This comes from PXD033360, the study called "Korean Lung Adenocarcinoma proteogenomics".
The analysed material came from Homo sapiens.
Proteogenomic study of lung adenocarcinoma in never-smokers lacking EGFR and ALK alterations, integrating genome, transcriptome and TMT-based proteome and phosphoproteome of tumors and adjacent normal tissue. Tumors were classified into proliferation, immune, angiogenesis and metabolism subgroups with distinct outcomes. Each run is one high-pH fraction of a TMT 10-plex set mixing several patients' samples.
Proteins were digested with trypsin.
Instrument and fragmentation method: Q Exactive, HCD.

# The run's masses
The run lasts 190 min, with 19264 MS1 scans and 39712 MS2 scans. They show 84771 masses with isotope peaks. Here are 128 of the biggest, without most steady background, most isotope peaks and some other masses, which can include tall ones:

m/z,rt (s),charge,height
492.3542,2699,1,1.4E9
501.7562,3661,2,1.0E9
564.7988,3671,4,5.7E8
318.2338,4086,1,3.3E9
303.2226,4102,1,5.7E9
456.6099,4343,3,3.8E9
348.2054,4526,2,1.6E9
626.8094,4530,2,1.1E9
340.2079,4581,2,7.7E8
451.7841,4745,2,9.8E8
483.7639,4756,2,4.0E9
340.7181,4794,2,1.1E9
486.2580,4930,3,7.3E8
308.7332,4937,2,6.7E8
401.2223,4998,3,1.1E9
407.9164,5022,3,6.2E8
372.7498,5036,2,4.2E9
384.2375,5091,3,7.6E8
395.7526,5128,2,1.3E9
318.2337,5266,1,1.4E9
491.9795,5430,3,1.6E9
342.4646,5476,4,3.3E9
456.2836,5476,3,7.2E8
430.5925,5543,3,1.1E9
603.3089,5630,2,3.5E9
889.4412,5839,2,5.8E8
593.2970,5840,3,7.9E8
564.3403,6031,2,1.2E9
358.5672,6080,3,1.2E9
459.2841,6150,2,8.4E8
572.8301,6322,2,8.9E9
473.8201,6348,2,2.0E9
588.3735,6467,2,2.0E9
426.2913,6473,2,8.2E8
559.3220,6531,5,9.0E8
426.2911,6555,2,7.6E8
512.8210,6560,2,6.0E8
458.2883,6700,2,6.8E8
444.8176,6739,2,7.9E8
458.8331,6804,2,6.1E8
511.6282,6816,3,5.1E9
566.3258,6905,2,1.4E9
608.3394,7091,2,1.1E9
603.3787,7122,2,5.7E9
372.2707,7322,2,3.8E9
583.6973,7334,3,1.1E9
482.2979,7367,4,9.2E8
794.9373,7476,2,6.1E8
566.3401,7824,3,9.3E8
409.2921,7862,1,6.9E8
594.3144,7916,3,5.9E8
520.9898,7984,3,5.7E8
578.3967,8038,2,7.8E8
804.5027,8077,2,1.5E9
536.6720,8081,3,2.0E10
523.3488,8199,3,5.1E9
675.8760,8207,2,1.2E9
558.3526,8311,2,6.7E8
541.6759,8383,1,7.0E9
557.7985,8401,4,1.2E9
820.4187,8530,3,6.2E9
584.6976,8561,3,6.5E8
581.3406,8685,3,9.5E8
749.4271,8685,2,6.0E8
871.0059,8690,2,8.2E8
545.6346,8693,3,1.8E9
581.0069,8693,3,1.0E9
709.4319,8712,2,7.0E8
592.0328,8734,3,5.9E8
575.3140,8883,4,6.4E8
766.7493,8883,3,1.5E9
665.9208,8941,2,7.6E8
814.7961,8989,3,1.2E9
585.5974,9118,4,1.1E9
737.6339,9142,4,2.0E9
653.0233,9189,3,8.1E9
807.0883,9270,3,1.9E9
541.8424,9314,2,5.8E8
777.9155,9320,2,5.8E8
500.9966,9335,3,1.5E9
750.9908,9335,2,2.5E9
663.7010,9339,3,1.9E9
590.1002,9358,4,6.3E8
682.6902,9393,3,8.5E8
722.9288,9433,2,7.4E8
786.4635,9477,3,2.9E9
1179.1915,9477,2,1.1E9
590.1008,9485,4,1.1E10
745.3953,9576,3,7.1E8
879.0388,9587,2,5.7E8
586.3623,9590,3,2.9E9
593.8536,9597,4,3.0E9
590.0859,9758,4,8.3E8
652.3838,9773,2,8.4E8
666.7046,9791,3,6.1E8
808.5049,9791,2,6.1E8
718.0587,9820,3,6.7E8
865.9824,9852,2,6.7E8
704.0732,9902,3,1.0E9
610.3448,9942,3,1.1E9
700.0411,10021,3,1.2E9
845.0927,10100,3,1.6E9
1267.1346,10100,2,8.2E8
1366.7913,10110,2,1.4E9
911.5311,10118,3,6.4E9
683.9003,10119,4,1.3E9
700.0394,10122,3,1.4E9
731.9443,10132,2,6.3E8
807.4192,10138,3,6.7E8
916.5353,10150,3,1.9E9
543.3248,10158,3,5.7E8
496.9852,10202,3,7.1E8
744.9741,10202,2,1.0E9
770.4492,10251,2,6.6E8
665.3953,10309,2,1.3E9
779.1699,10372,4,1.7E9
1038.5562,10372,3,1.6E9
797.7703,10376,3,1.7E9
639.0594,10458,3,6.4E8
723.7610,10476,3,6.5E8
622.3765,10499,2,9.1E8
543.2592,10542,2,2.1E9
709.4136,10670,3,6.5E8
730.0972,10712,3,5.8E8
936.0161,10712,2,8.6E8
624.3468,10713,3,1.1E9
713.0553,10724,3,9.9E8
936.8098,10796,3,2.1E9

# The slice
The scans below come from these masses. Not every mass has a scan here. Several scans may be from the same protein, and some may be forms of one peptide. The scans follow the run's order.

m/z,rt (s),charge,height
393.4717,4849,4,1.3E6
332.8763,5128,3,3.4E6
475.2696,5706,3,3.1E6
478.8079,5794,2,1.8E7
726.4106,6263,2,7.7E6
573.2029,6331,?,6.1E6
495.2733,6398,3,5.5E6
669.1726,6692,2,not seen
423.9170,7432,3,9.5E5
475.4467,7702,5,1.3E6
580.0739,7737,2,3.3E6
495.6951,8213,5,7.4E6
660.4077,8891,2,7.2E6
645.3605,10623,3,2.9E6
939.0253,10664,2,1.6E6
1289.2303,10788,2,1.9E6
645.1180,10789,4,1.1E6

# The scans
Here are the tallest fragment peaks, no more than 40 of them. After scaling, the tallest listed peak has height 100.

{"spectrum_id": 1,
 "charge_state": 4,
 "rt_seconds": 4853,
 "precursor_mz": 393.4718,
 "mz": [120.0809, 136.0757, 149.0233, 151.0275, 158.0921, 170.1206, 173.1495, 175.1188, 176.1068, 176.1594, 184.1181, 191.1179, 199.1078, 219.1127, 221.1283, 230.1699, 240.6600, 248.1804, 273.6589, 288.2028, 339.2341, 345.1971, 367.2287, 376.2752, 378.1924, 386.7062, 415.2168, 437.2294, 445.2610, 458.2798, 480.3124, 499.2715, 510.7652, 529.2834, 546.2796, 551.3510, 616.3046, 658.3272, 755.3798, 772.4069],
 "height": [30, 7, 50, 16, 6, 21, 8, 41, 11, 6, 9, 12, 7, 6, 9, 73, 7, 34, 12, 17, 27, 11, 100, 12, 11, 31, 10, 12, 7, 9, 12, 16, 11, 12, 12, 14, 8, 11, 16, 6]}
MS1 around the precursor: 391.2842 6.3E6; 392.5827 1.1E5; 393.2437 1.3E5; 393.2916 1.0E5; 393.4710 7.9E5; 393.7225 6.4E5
Rank 1: [+229.1629]-HIAFTPESQRR
Confidence: high, 99%
Source protein: Serine/threonine-protein phosphatase 6 regulatory subunit 3 (PPP6R3, Q5H9R7)
What each peak is:
ion	m/z
b1	367.23
intact tag	230.17
y1	175.12
y6^2+	386.71
F immonium	120.08
a1	339.23
y6-NH3	755.38
b3	551.35
y4^2+	273.66
b2	480.31
AF-CO internal	191.12
y4-NH3	529.28
y9^2+	546.28
y7^2+	437.23
y8^2+	510.77
y6-NH3^2+	378.19
y5-NH3	658.33
b1^2+	184.12
b2^2+	240.66
TP internal	199.11
y1-NH3	158.09
y6	772.41
AF internal	219.11

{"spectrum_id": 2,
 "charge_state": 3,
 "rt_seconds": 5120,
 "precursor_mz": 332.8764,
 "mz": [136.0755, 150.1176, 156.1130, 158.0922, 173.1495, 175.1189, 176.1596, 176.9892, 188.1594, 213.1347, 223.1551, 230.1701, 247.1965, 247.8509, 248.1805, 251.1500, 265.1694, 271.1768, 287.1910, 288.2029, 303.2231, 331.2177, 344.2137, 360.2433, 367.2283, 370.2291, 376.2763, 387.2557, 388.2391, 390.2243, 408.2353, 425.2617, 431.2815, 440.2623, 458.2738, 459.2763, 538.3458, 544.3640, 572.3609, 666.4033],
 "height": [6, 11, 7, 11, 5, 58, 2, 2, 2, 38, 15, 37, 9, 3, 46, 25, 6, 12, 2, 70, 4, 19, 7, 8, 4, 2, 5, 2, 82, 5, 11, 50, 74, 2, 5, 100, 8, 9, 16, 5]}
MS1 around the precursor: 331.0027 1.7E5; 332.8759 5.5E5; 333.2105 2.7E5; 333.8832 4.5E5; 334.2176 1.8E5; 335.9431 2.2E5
Rank 1: [+229.1629]-TGALHLR
Confidence: high, 99%
Source protein: Protein CASC3 (CASC3, O15234)
What each peak is:
ion	m/z
b3	459.28
b2	388.24
a3	431.28
y2	288.20
y1	175.12
y3	425.26
y3^2+	213.13
intact tag	230.17
LH internal	251.15
b1	331.22
b4	572.36
LH-CO internal	223.16
y2-NH3	271.18
y1-NH3	158.09
y3-NH3	408.24
a4	544.36
y4	538.35
a2	360.24
y6	666.40
a1	303.22
b2-H2O	370.23

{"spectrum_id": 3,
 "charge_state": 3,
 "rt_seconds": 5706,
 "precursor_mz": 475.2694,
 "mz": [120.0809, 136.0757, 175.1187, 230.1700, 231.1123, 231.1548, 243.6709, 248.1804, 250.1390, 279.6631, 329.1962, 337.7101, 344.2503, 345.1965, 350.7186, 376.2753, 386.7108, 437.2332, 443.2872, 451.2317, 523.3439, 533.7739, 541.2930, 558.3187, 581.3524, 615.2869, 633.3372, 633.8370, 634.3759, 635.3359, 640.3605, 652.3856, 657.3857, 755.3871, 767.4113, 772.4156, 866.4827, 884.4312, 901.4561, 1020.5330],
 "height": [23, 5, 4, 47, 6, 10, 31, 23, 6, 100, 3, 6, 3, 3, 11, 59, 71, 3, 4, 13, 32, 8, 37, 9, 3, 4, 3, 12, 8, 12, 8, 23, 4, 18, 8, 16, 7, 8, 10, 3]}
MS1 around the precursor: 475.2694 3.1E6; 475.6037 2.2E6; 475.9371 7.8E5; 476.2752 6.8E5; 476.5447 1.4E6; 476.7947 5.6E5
Rank 1: [+229.1629]-RGDVDEFK[+229.1629]
Confidence: high, 99%
Source protein: Protein FAM118B (FAM118B, Q9BPY3)
What each peak is:
ion	m/z
b3^2+	279.66
b5^2+	386.71
y1	376.28
intact tag	230.17
b3-NH3	541.29
y2	523.34
F immonium	120.08
y3	652.39
b5-NH3	755.39
b5	772.42
b6^2+	451.23
b6	901.46
b3	558.32
y3-H2O	634.38
b6-NH3	884.43
b4-NH3	640.36
y4	767.41
y5	866.48
b2	443.29
b4	657.39
b4^2+	329.20

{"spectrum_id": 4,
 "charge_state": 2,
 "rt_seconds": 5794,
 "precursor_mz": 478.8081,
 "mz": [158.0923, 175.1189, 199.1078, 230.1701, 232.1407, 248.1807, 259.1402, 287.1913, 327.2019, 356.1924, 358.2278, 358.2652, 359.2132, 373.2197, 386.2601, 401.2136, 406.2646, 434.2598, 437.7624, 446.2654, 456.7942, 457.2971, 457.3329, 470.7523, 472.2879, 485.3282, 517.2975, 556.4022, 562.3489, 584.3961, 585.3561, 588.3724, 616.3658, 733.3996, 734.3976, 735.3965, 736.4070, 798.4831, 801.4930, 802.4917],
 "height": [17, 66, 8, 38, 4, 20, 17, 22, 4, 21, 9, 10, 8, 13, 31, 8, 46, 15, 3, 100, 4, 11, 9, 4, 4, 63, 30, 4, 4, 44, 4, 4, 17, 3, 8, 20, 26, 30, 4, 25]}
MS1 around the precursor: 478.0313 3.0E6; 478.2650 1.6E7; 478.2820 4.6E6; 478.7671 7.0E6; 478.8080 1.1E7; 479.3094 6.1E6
Rank 1: [+229.1629]-GVVVPTR
Confidence: fairly high, 95%
Source protein: Matrix metalloproteinase-9 (MMP9, P14780)
What each peak is:
ion	m/z
y1	175.12
b3	485.33
b4	584.40
intact tag	230.17
b2	386.26
b1	287.19
y3-NH3	356.19
y1-NH3	158.09
y2-NH3	259.14
y3	373.22
a2	358.27
a3	457.33
PT internal	199.11
a4	556.40
y6-NH3^2+	327.20
y4	472.29

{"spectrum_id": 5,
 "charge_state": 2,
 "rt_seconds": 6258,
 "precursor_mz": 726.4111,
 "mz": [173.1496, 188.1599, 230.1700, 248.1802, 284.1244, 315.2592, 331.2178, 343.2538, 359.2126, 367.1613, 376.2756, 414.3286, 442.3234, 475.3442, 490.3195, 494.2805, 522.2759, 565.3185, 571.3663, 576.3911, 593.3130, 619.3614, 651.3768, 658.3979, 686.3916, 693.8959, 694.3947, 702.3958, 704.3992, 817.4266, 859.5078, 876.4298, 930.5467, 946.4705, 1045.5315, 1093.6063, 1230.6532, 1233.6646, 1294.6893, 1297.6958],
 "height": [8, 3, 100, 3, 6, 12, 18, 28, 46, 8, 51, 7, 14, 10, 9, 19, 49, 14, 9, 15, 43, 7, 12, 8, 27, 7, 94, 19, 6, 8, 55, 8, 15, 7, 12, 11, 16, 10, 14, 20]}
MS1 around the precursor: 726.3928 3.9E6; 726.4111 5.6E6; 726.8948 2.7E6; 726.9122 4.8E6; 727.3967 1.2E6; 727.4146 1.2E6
Rank 1: [+229.1629]-EYAPGETVK[+229.1629]
Confidence: high, 99%
Source protein: von Willebrand factor (VWF, P04275)
What each peak is:
ion	m/z
intact tag	230.17
y6	859.51
y1	376.28
b2	522.28
b1	359.21
b3	593.31
a2	494.28
a1	331.22
y7	930.55
y3	576.39
a3	565.32
y8	1093.61
y2	475.34
b6	876.43
PGE internal	284.12

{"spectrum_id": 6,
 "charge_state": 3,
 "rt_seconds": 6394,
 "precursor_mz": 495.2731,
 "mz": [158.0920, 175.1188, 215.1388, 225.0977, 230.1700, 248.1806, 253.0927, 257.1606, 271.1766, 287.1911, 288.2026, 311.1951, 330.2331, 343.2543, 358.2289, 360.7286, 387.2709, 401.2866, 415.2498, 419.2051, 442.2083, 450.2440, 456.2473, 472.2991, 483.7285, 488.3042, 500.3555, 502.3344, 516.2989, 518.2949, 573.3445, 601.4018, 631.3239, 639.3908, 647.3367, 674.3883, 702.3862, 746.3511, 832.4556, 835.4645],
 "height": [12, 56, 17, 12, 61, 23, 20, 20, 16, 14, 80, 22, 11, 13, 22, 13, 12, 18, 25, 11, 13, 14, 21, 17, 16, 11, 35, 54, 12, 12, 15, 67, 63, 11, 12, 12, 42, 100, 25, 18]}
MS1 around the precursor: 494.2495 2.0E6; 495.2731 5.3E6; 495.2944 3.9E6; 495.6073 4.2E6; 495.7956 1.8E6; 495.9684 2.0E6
Rank 1: [+229.1629]-GAGTDDHTLIRV
Confidence: high, 99%
Source protein: Annexin A5 (ANXA5, P08758)
What each peak is:
ion	m/z
b6	746.35
y5	601.40
b5	631.32
intact tag	230.17
y4	500.36
b3	415.25
b2	358.23
y2-NH3	257.16
DH internal	253.09
TL internal	215.14
b8-H2O^2+	483.73
b1	287.19
y6-H2O^2+	360.73
b7^2+	442.21
DH-CO internal	225.10
b4	516.30
y3	387.27
a4	488.30
a2	330.23

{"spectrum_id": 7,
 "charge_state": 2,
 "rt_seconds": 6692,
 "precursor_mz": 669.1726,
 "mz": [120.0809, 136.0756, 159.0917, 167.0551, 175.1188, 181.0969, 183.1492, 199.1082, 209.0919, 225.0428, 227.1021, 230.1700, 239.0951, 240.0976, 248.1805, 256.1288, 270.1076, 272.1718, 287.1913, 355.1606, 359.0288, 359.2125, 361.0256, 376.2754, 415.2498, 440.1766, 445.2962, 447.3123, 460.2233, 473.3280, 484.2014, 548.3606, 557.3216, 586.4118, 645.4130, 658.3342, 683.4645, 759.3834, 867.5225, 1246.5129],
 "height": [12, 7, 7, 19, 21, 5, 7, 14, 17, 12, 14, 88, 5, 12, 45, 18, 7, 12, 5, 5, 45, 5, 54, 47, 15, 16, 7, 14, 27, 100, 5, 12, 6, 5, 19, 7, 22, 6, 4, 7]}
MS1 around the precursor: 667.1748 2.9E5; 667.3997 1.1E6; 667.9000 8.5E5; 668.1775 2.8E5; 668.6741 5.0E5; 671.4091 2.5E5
Rank 1: unassigned

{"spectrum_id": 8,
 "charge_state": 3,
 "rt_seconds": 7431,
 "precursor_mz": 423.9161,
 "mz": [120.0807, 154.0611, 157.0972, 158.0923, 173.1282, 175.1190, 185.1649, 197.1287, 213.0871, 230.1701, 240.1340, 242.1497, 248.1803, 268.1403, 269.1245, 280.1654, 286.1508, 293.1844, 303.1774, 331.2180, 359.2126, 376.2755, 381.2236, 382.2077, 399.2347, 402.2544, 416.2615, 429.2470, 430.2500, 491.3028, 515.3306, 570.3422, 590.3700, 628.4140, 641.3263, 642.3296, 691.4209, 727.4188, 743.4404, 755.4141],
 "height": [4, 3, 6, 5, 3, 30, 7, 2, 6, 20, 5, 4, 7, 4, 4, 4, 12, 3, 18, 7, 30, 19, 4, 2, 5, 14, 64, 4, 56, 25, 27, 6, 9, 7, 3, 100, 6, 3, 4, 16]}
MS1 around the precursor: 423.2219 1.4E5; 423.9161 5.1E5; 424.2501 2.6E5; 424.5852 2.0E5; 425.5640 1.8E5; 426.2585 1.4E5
Rank 1: [+229.1629]-EAPDLVLQR
Confidence: high, 99%
Source protein: von Willebrand factor (VWF, P04275)
What each peak is:
ion	m/z
b4	642.33
y3	416.26
b2	430.25
y1	175.12
b1	359.21
y4	515.33
intact tag	230.17
y2	303.18
b5	755.41
a2	402.25
y2-NH3	286.15
y5	628.41
a1	331.22
PD internal	213.09
y3-NH3	399.23
y1-NH3	158.09
LQ internal	242.15
y6	743.44
a5	727.42

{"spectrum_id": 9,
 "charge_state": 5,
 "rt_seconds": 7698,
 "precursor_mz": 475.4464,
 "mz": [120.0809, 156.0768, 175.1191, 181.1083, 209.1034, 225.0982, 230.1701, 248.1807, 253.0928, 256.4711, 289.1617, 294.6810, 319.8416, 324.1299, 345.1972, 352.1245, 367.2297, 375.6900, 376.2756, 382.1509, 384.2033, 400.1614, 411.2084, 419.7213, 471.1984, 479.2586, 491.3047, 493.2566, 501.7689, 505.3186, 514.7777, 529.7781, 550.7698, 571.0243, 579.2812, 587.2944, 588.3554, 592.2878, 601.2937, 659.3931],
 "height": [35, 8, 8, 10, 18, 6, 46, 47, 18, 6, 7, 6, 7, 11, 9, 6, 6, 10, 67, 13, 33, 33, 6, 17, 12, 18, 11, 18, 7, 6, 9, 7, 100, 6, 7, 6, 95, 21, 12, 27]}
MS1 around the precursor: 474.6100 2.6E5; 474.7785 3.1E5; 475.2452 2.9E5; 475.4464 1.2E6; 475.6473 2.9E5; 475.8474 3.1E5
Rank 1: [+229.1629]-HERDAFDTLFDHAPDK[+229.1629] isolated at M+1
Confidence: high, 99%
Source protein: Alpha-parvin (PARVA, Q9NVD7)
What each peak is:
ion	m/z
b7^2+	550.77
y3	588.36
y1	376.28
intact tag	230.17
F immonium	120.08
FDH internal	400.16
b4^2+	384.20
y4	659.39
b8-H2O^2+	592.29
HA internal	209.10
b6^2+	493.26
DH internal	253.09
b5^2+	419.72
b8^2+	601.29
FDHA internal	471.20
y2	491.30
DHA internal	324.13
b4-NH3^2+	375.69
HA-CO internal	181.11
y7^2+	529.78
y3^2+	294.68
b4^3+	256.47
b1	367.23
b5-NH3^2+	411.21
DH-CO internal	225.10

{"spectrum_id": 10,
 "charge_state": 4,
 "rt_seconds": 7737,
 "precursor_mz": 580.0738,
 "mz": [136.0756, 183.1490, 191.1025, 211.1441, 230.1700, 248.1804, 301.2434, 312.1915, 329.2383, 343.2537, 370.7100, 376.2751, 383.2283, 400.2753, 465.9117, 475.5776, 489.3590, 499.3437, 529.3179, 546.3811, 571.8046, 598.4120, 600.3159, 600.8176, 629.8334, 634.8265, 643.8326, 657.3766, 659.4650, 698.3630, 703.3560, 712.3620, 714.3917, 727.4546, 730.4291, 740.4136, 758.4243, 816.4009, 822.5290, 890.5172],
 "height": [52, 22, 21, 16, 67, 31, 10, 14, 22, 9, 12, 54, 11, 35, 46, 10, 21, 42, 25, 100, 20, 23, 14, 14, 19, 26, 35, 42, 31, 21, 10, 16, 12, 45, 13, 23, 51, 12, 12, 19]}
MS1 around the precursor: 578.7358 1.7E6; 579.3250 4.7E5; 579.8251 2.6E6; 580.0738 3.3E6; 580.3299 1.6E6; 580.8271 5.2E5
Rank 1: [+229.1629]-VAVVEYHDGSHAYIGLK[+229.1629] isolated at M+1
Confidence: high, 99%
Source protein: von Willebrand factor (VWF, P04275)
What each peak is:
ion	m/z
y3	546.38
intact tag	230.17
y1	376.28
Y immonium	136.08
b5	727.45
b3	499.34
b10^2+	643.83
b2	400.28
y4	659.47
b10-H2O^2+	634.83
b4	598.41
b1	329.24
y2	489.36
b8^2+	571.80
b6	890.52
b11^2+	712.36
b9^2+ 13C	600.82
b9^2+	600.32
y5	822.53
a1	301.24
b11-H2O^2+	703.36

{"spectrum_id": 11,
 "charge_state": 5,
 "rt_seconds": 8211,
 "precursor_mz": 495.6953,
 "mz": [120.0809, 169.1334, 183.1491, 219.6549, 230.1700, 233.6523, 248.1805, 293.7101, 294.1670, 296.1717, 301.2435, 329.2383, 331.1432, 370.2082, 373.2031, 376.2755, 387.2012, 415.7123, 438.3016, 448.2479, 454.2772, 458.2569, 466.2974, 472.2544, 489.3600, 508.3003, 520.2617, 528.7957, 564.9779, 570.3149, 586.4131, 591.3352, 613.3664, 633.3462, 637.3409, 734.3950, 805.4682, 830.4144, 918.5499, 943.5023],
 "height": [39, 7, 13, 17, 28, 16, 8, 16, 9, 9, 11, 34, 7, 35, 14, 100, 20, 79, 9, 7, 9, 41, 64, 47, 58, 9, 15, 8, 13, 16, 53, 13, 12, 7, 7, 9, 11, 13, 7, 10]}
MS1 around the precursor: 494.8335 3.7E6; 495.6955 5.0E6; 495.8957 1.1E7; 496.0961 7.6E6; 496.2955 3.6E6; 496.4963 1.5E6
Rank 1: [+229.1629]-VHFC[+57.0215]GLLTLHREPVPLK[+229.1629]
Confidence: high, 99%
Source protein: von Willebrand factor A domain-containing protein 5A (VWA5A, O00534)
What each peak is:
ion	m/z
y1	376.28
b5^2+	415.71
b2	466.30
y2	489.36
y3	586.41
b6^2+	472.25
F immonium	120.08
b1	329.24
intact tag	230.17
b4^2+	387.20
b2^2+	233.65
y3^2+	293.71
b8-H2O^2+	570.31
HREP internal	520.26
b12^3+	564.98
b5	830.41
b3	613.37
a1	301.24
b6	943.50
HR internal	294.17
a2	438.30
TLHR internal	508.30
b7^2+	528.80
C[+57.0215]GL internal	331.14

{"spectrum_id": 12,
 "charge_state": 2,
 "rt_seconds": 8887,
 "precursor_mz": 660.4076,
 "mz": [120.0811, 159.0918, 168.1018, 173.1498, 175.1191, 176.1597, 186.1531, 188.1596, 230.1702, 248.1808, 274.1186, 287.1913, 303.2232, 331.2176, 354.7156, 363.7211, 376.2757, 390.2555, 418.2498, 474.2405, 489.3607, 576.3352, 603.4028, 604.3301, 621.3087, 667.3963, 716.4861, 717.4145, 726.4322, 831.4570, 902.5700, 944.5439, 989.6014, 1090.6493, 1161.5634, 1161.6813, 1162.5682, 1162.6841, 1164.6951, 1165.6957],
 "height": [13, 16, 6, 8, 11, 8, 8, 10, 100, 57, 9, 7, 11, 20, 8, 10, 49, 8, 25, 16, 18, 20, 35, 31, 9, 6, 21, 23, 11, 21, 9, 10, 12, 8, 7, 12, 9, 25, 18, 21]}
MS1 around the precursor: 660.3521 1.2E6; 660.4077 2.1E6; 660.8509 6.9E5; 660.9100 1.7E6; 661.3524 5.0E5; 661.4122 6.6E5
Rank 1: [+229.1629]-TSWINLK[+229.1629]
Confidence: high, 99%
Source protein: Utrophin (UTRN, P46939)
What each peak is:
ion	m/z
intact tag	230.17
y1	376.28
y3	603.40
b3	604.33
b2	418.25
b4	717.41
b5	831.46
y4	716.49
a3	576.34
b1	331.22
y2	489.36
W immonium	159.09
y6	989.60
a1	303.22
b6	944.54
SW internal	274.12
y5	902.57
a2	390.26

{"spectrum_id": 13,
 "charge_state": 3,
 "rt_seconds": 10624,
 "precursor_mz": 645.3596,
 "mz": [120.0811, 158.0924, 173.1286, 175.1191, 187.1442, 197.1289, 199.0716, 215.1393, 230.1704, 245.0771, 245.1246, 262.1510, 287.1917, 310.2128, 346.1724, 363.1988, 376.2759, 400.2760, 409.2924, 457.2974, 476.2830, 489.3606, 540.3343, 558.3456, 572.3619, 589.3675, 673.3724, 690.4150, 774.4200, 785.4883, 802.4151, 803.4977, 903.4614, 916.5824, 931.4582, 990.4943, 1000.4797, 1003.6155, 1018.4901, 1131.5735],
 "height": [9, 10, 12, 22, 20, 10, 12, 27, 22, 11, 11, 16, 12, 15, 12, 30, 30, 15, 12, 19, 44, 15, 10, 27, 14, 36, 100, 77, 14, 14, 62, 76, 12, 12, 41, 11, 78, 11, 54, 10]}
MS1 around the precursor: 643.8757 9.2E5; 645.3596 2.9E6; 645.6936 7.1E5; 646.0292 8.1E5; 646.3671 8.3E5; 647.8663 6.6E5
Rank 1: [+229.1629]-GLGTDEESILTLLTSR
Confidence: high, 99%
Source protein: Annexin A5 (ANXA5, P08758)
What each peak is:
ion	m/z
b5	673.37
b8-H2O	1000.48
y6	690.42
y7	803.50
b6	802.42
b8	1018.49
y4	476.28
b7	931.46
y5	589.37
y3	363.20
b4	558.35
LT internal	215.14
intact tag	230.17
y1	175.12
LT-CO internal	187.14
b3	457.30
y2	262.15
b2	400.28
y7-H2O	785.49
a6	774.42
y8	916.58
y3-NH3	346.17
b1	287.19
a7	903.46
a8	990.49
y9	1003.62
DE internal	245.08
y2-NH3	245.12
LT-H2O internal	197.13
y1-NH3	158.09
b4-H2O	540.33
b9	1131.57

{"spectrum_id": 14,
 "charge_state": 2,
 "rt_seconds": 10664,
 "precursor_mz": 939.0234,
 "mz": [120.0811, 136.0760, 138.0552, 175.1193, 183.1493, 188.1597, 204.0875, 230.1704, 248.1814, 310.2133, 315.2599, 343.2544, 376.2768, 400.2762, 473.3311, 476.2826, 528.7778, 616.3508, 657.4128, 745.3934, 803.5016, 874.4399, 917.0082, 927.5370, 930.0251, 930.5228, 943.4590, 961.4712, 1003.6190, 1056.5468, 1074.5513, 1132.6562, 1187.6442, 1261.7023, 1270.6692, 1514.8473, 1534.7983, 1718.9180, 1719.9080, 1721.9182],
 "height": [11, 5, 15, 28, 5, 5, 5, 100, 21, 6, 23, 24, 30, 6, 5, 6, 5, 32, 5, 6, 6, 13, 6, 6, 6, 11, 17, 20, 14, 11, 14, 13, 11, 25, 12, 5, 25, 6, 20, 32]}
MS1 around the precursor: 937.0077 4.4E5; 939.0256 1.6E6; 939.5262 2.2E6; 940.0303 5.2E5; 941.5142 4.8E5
Relative to scan 13, the neutral mass is about 57.02 Da lighter. The peaks in common include that scan's y1, y4, y7 and y9. Shifted by that mass: scan 13's b2 to 343.25 (b1 here), b3 to 400.28 (b2 here), b5 to 616.35 (b4 here), b6 to 745.39 (b5 here), b7 to 874.44 (b6 here).
Rank 1: [+229.1629]-LGTDEESILTLLTSR
Confidence: high, 99%
Source protein: Annexin A5 (ANXA5, P08758)
What each peak is:
ion	m/z
intact tag	230.17
b4	616.35
y1	175.12
y11	1261.70
y14	1534.80
b1	343.25
a1	315.26
b7	961.47
b7-H2O	943.46
y9	1003.62
b8	1074.55
y10	1132.66
b6	874.44
b10-H2O	1270.67
b9	1187.64
b8-H2O	1056.55
precursor-NH3^2+	930.52
b5	745.39
y7	803.50
precursor-H2O^2+	930.03
b2	400.28
y4	476.28
a3	473.33
b12	1514.85

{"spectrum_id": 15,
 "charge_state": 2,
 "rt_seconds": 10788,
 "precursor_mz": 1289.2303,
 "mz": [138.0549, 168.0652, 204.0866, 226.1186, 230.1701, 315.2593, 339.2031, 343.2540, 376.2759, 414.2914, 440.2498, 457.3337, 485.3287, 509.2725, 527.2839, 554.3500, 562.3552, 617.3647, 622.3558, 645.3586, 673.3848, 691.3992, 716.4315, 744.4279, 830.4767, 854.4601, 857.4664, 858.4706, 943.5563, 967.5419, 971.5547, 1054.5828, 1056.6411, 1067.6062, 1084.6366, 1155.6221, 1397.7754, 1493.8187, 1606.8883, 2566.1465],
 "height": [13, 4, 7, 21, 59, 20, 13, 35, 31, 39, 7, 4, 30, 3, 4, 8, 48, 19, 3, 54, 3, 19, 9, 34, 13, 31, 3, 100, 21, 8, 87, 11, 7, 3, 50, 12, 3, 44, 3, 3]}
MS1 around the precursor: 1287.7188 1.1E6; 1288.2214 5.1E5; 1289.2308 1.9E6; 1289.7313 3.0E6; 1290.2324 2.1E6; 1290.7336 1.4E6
Rank 1: [+229.1629]-LAAC[+57.0215]VNLIPQITSIYEWK[+229.1629]
Confidence: high, 99%
Source protein: Protein CutA (CUTA, O60888)
What each peak is:
ion	m/z
b6	858.47
b7	971.55
intact tag	230.17
b4	645.36
b8	1084.64
y2	562.36
y10	1493.82
b2	414.29
b1	343.25
b5	744.43
y4	854.46
y1	376.28
b3	485.33
a7	943.56
PQ internal	226.12
a1	315.26
y3	691.40
a4	617.36
a6	830.48
IPQ internal	339.20
y7	1155.62
y6	1054.58
a5	716.43
y5	967.54
a8	1056.64
PQIT internal	440.25
PQITS internal	527.28
a3	457.33
y3-H2O	673.38
b8-NH3	1067.61

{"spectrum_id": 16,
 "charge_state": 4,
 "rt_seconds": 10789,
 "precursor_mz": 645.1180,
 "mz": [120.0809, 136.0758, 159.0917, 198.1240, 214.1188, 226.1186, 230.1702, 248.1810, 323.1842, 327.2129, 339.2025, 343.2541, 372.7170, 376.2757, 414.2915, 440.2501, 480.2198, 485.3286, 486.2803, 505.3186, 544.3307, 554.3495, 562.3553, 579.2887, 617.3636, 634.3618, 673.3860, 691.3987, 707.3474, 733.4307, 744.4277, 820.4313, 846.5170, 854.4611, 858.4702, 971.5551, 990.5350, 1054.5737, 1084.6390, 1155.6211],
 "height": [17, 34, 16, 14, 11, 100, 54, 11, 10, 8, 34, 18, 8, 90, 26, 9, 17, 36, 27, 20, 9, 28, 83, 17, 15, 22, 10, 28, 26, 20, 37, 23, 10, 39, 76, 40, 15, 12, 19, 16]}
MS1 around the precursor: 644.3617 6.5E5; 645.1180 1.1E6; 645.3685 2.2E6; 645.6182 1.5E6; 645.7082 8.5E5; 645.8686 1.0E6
The same neutral mass as scan 15, at another charge and at about the same time. The peaks in common include scan 15's b7, b8, y1, y2, y3, y4, y6 and y7.
Rank 1: [+229.1629]-LAAC[+57.0215]VNLIPQITSIYEWK[+229.1629]
Confidence: high, 99%
Source protein: Protein CutA (CUTA, O60888)
What each peak is:
ion	m/z
PQ internal	226.12
y1	376.28
y2	562.36
b6	858.47
intact tag	230.17
b7	971.56
y4	854.46
b5	744.43
b3	485.33
Y immonium	136.08
IPQ internal	339.20
y3	691.40
b2	414.29
b8	1084.64
b1	343.25
W immonium	159.09
y7	1155.62
PQ-CO internal	198.12
y6	1054.57
VN internal	214.12
y3-H2O	673.39
PQIT internal	440.25

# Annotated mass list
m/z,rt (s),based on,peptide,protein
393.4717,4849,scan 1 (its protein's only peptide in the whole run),[+229.1629]-HIAFTPESQRR,PPP6R3 (rests on one peptide)
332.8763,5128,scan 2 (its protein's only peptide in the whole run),[+229.1629]-TGALHLR,CASC3 (rests on one peptide)
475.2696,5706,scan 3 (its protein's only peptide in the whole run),[+229.1629]-RGDVDEFK[+229.1629],FAM118B (rests on one peptide)
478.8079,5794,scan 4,[+229.1629]-GVVVPTR,MMP9
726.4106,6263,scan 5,[+229.1629]-EYAPGETVK[+229.1629],VWF
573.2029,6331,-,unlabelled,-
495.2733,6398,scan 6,[+229.1629]-GAGTDDHTLIRV,ANXA5
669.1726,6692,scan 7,unlabelled,-
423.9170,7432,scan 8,[+229.1629]-EAPDLVLQR,VWF
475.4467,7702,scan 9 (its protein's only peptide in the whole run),[+229.1629]-HERDAFDTLFDHAPDK[+229.1629] isolated at M+1,PARVA (rests on one peptide)
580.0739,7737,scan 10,[+229.1629]-VAVVEYHDGSHAYIGLK[+229.1629] isolated at M+1,VWF
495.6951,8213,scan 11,[+229.1629]-VHFC[+57.0215]GLLTLHREPVPLK[+229.1629],VWA5A
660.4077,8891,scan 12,[+229.1629]-TSWINLK[+229.1629],UTRN
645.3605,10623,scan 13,[+229.1629]-GLGTDEESILTLLTSR,ANXA5
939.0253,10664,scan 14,[+229.1629]-LGTDEESILTLLTSR,ANXA5
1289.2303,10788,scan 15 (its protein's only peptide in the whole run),[+229.1629]-LAAC[+57.0215]VNLIPQITSIYEWK[+229.1629],CUTA (rests on one peptide)
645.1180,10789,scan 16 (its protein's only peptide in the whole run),[+229.1629]-LAAC[+57.0215]VNLIPQITSIYEWK[+229.1629],CUTA (rests on one peptide)

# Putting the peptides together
- Scans 5, 8 and 10: 3 peptides of von Willebrand factor (VWF, P04275). These scans cover residues 835-843, 1316-1332 and 1660-1668 of its 2813 residues.
- Scans 6, 13 and 14: 3 peptides of Annexin A5 (ANXA5, P08758). These scans cover residues 30-45 and 261-272 of its 320 residues.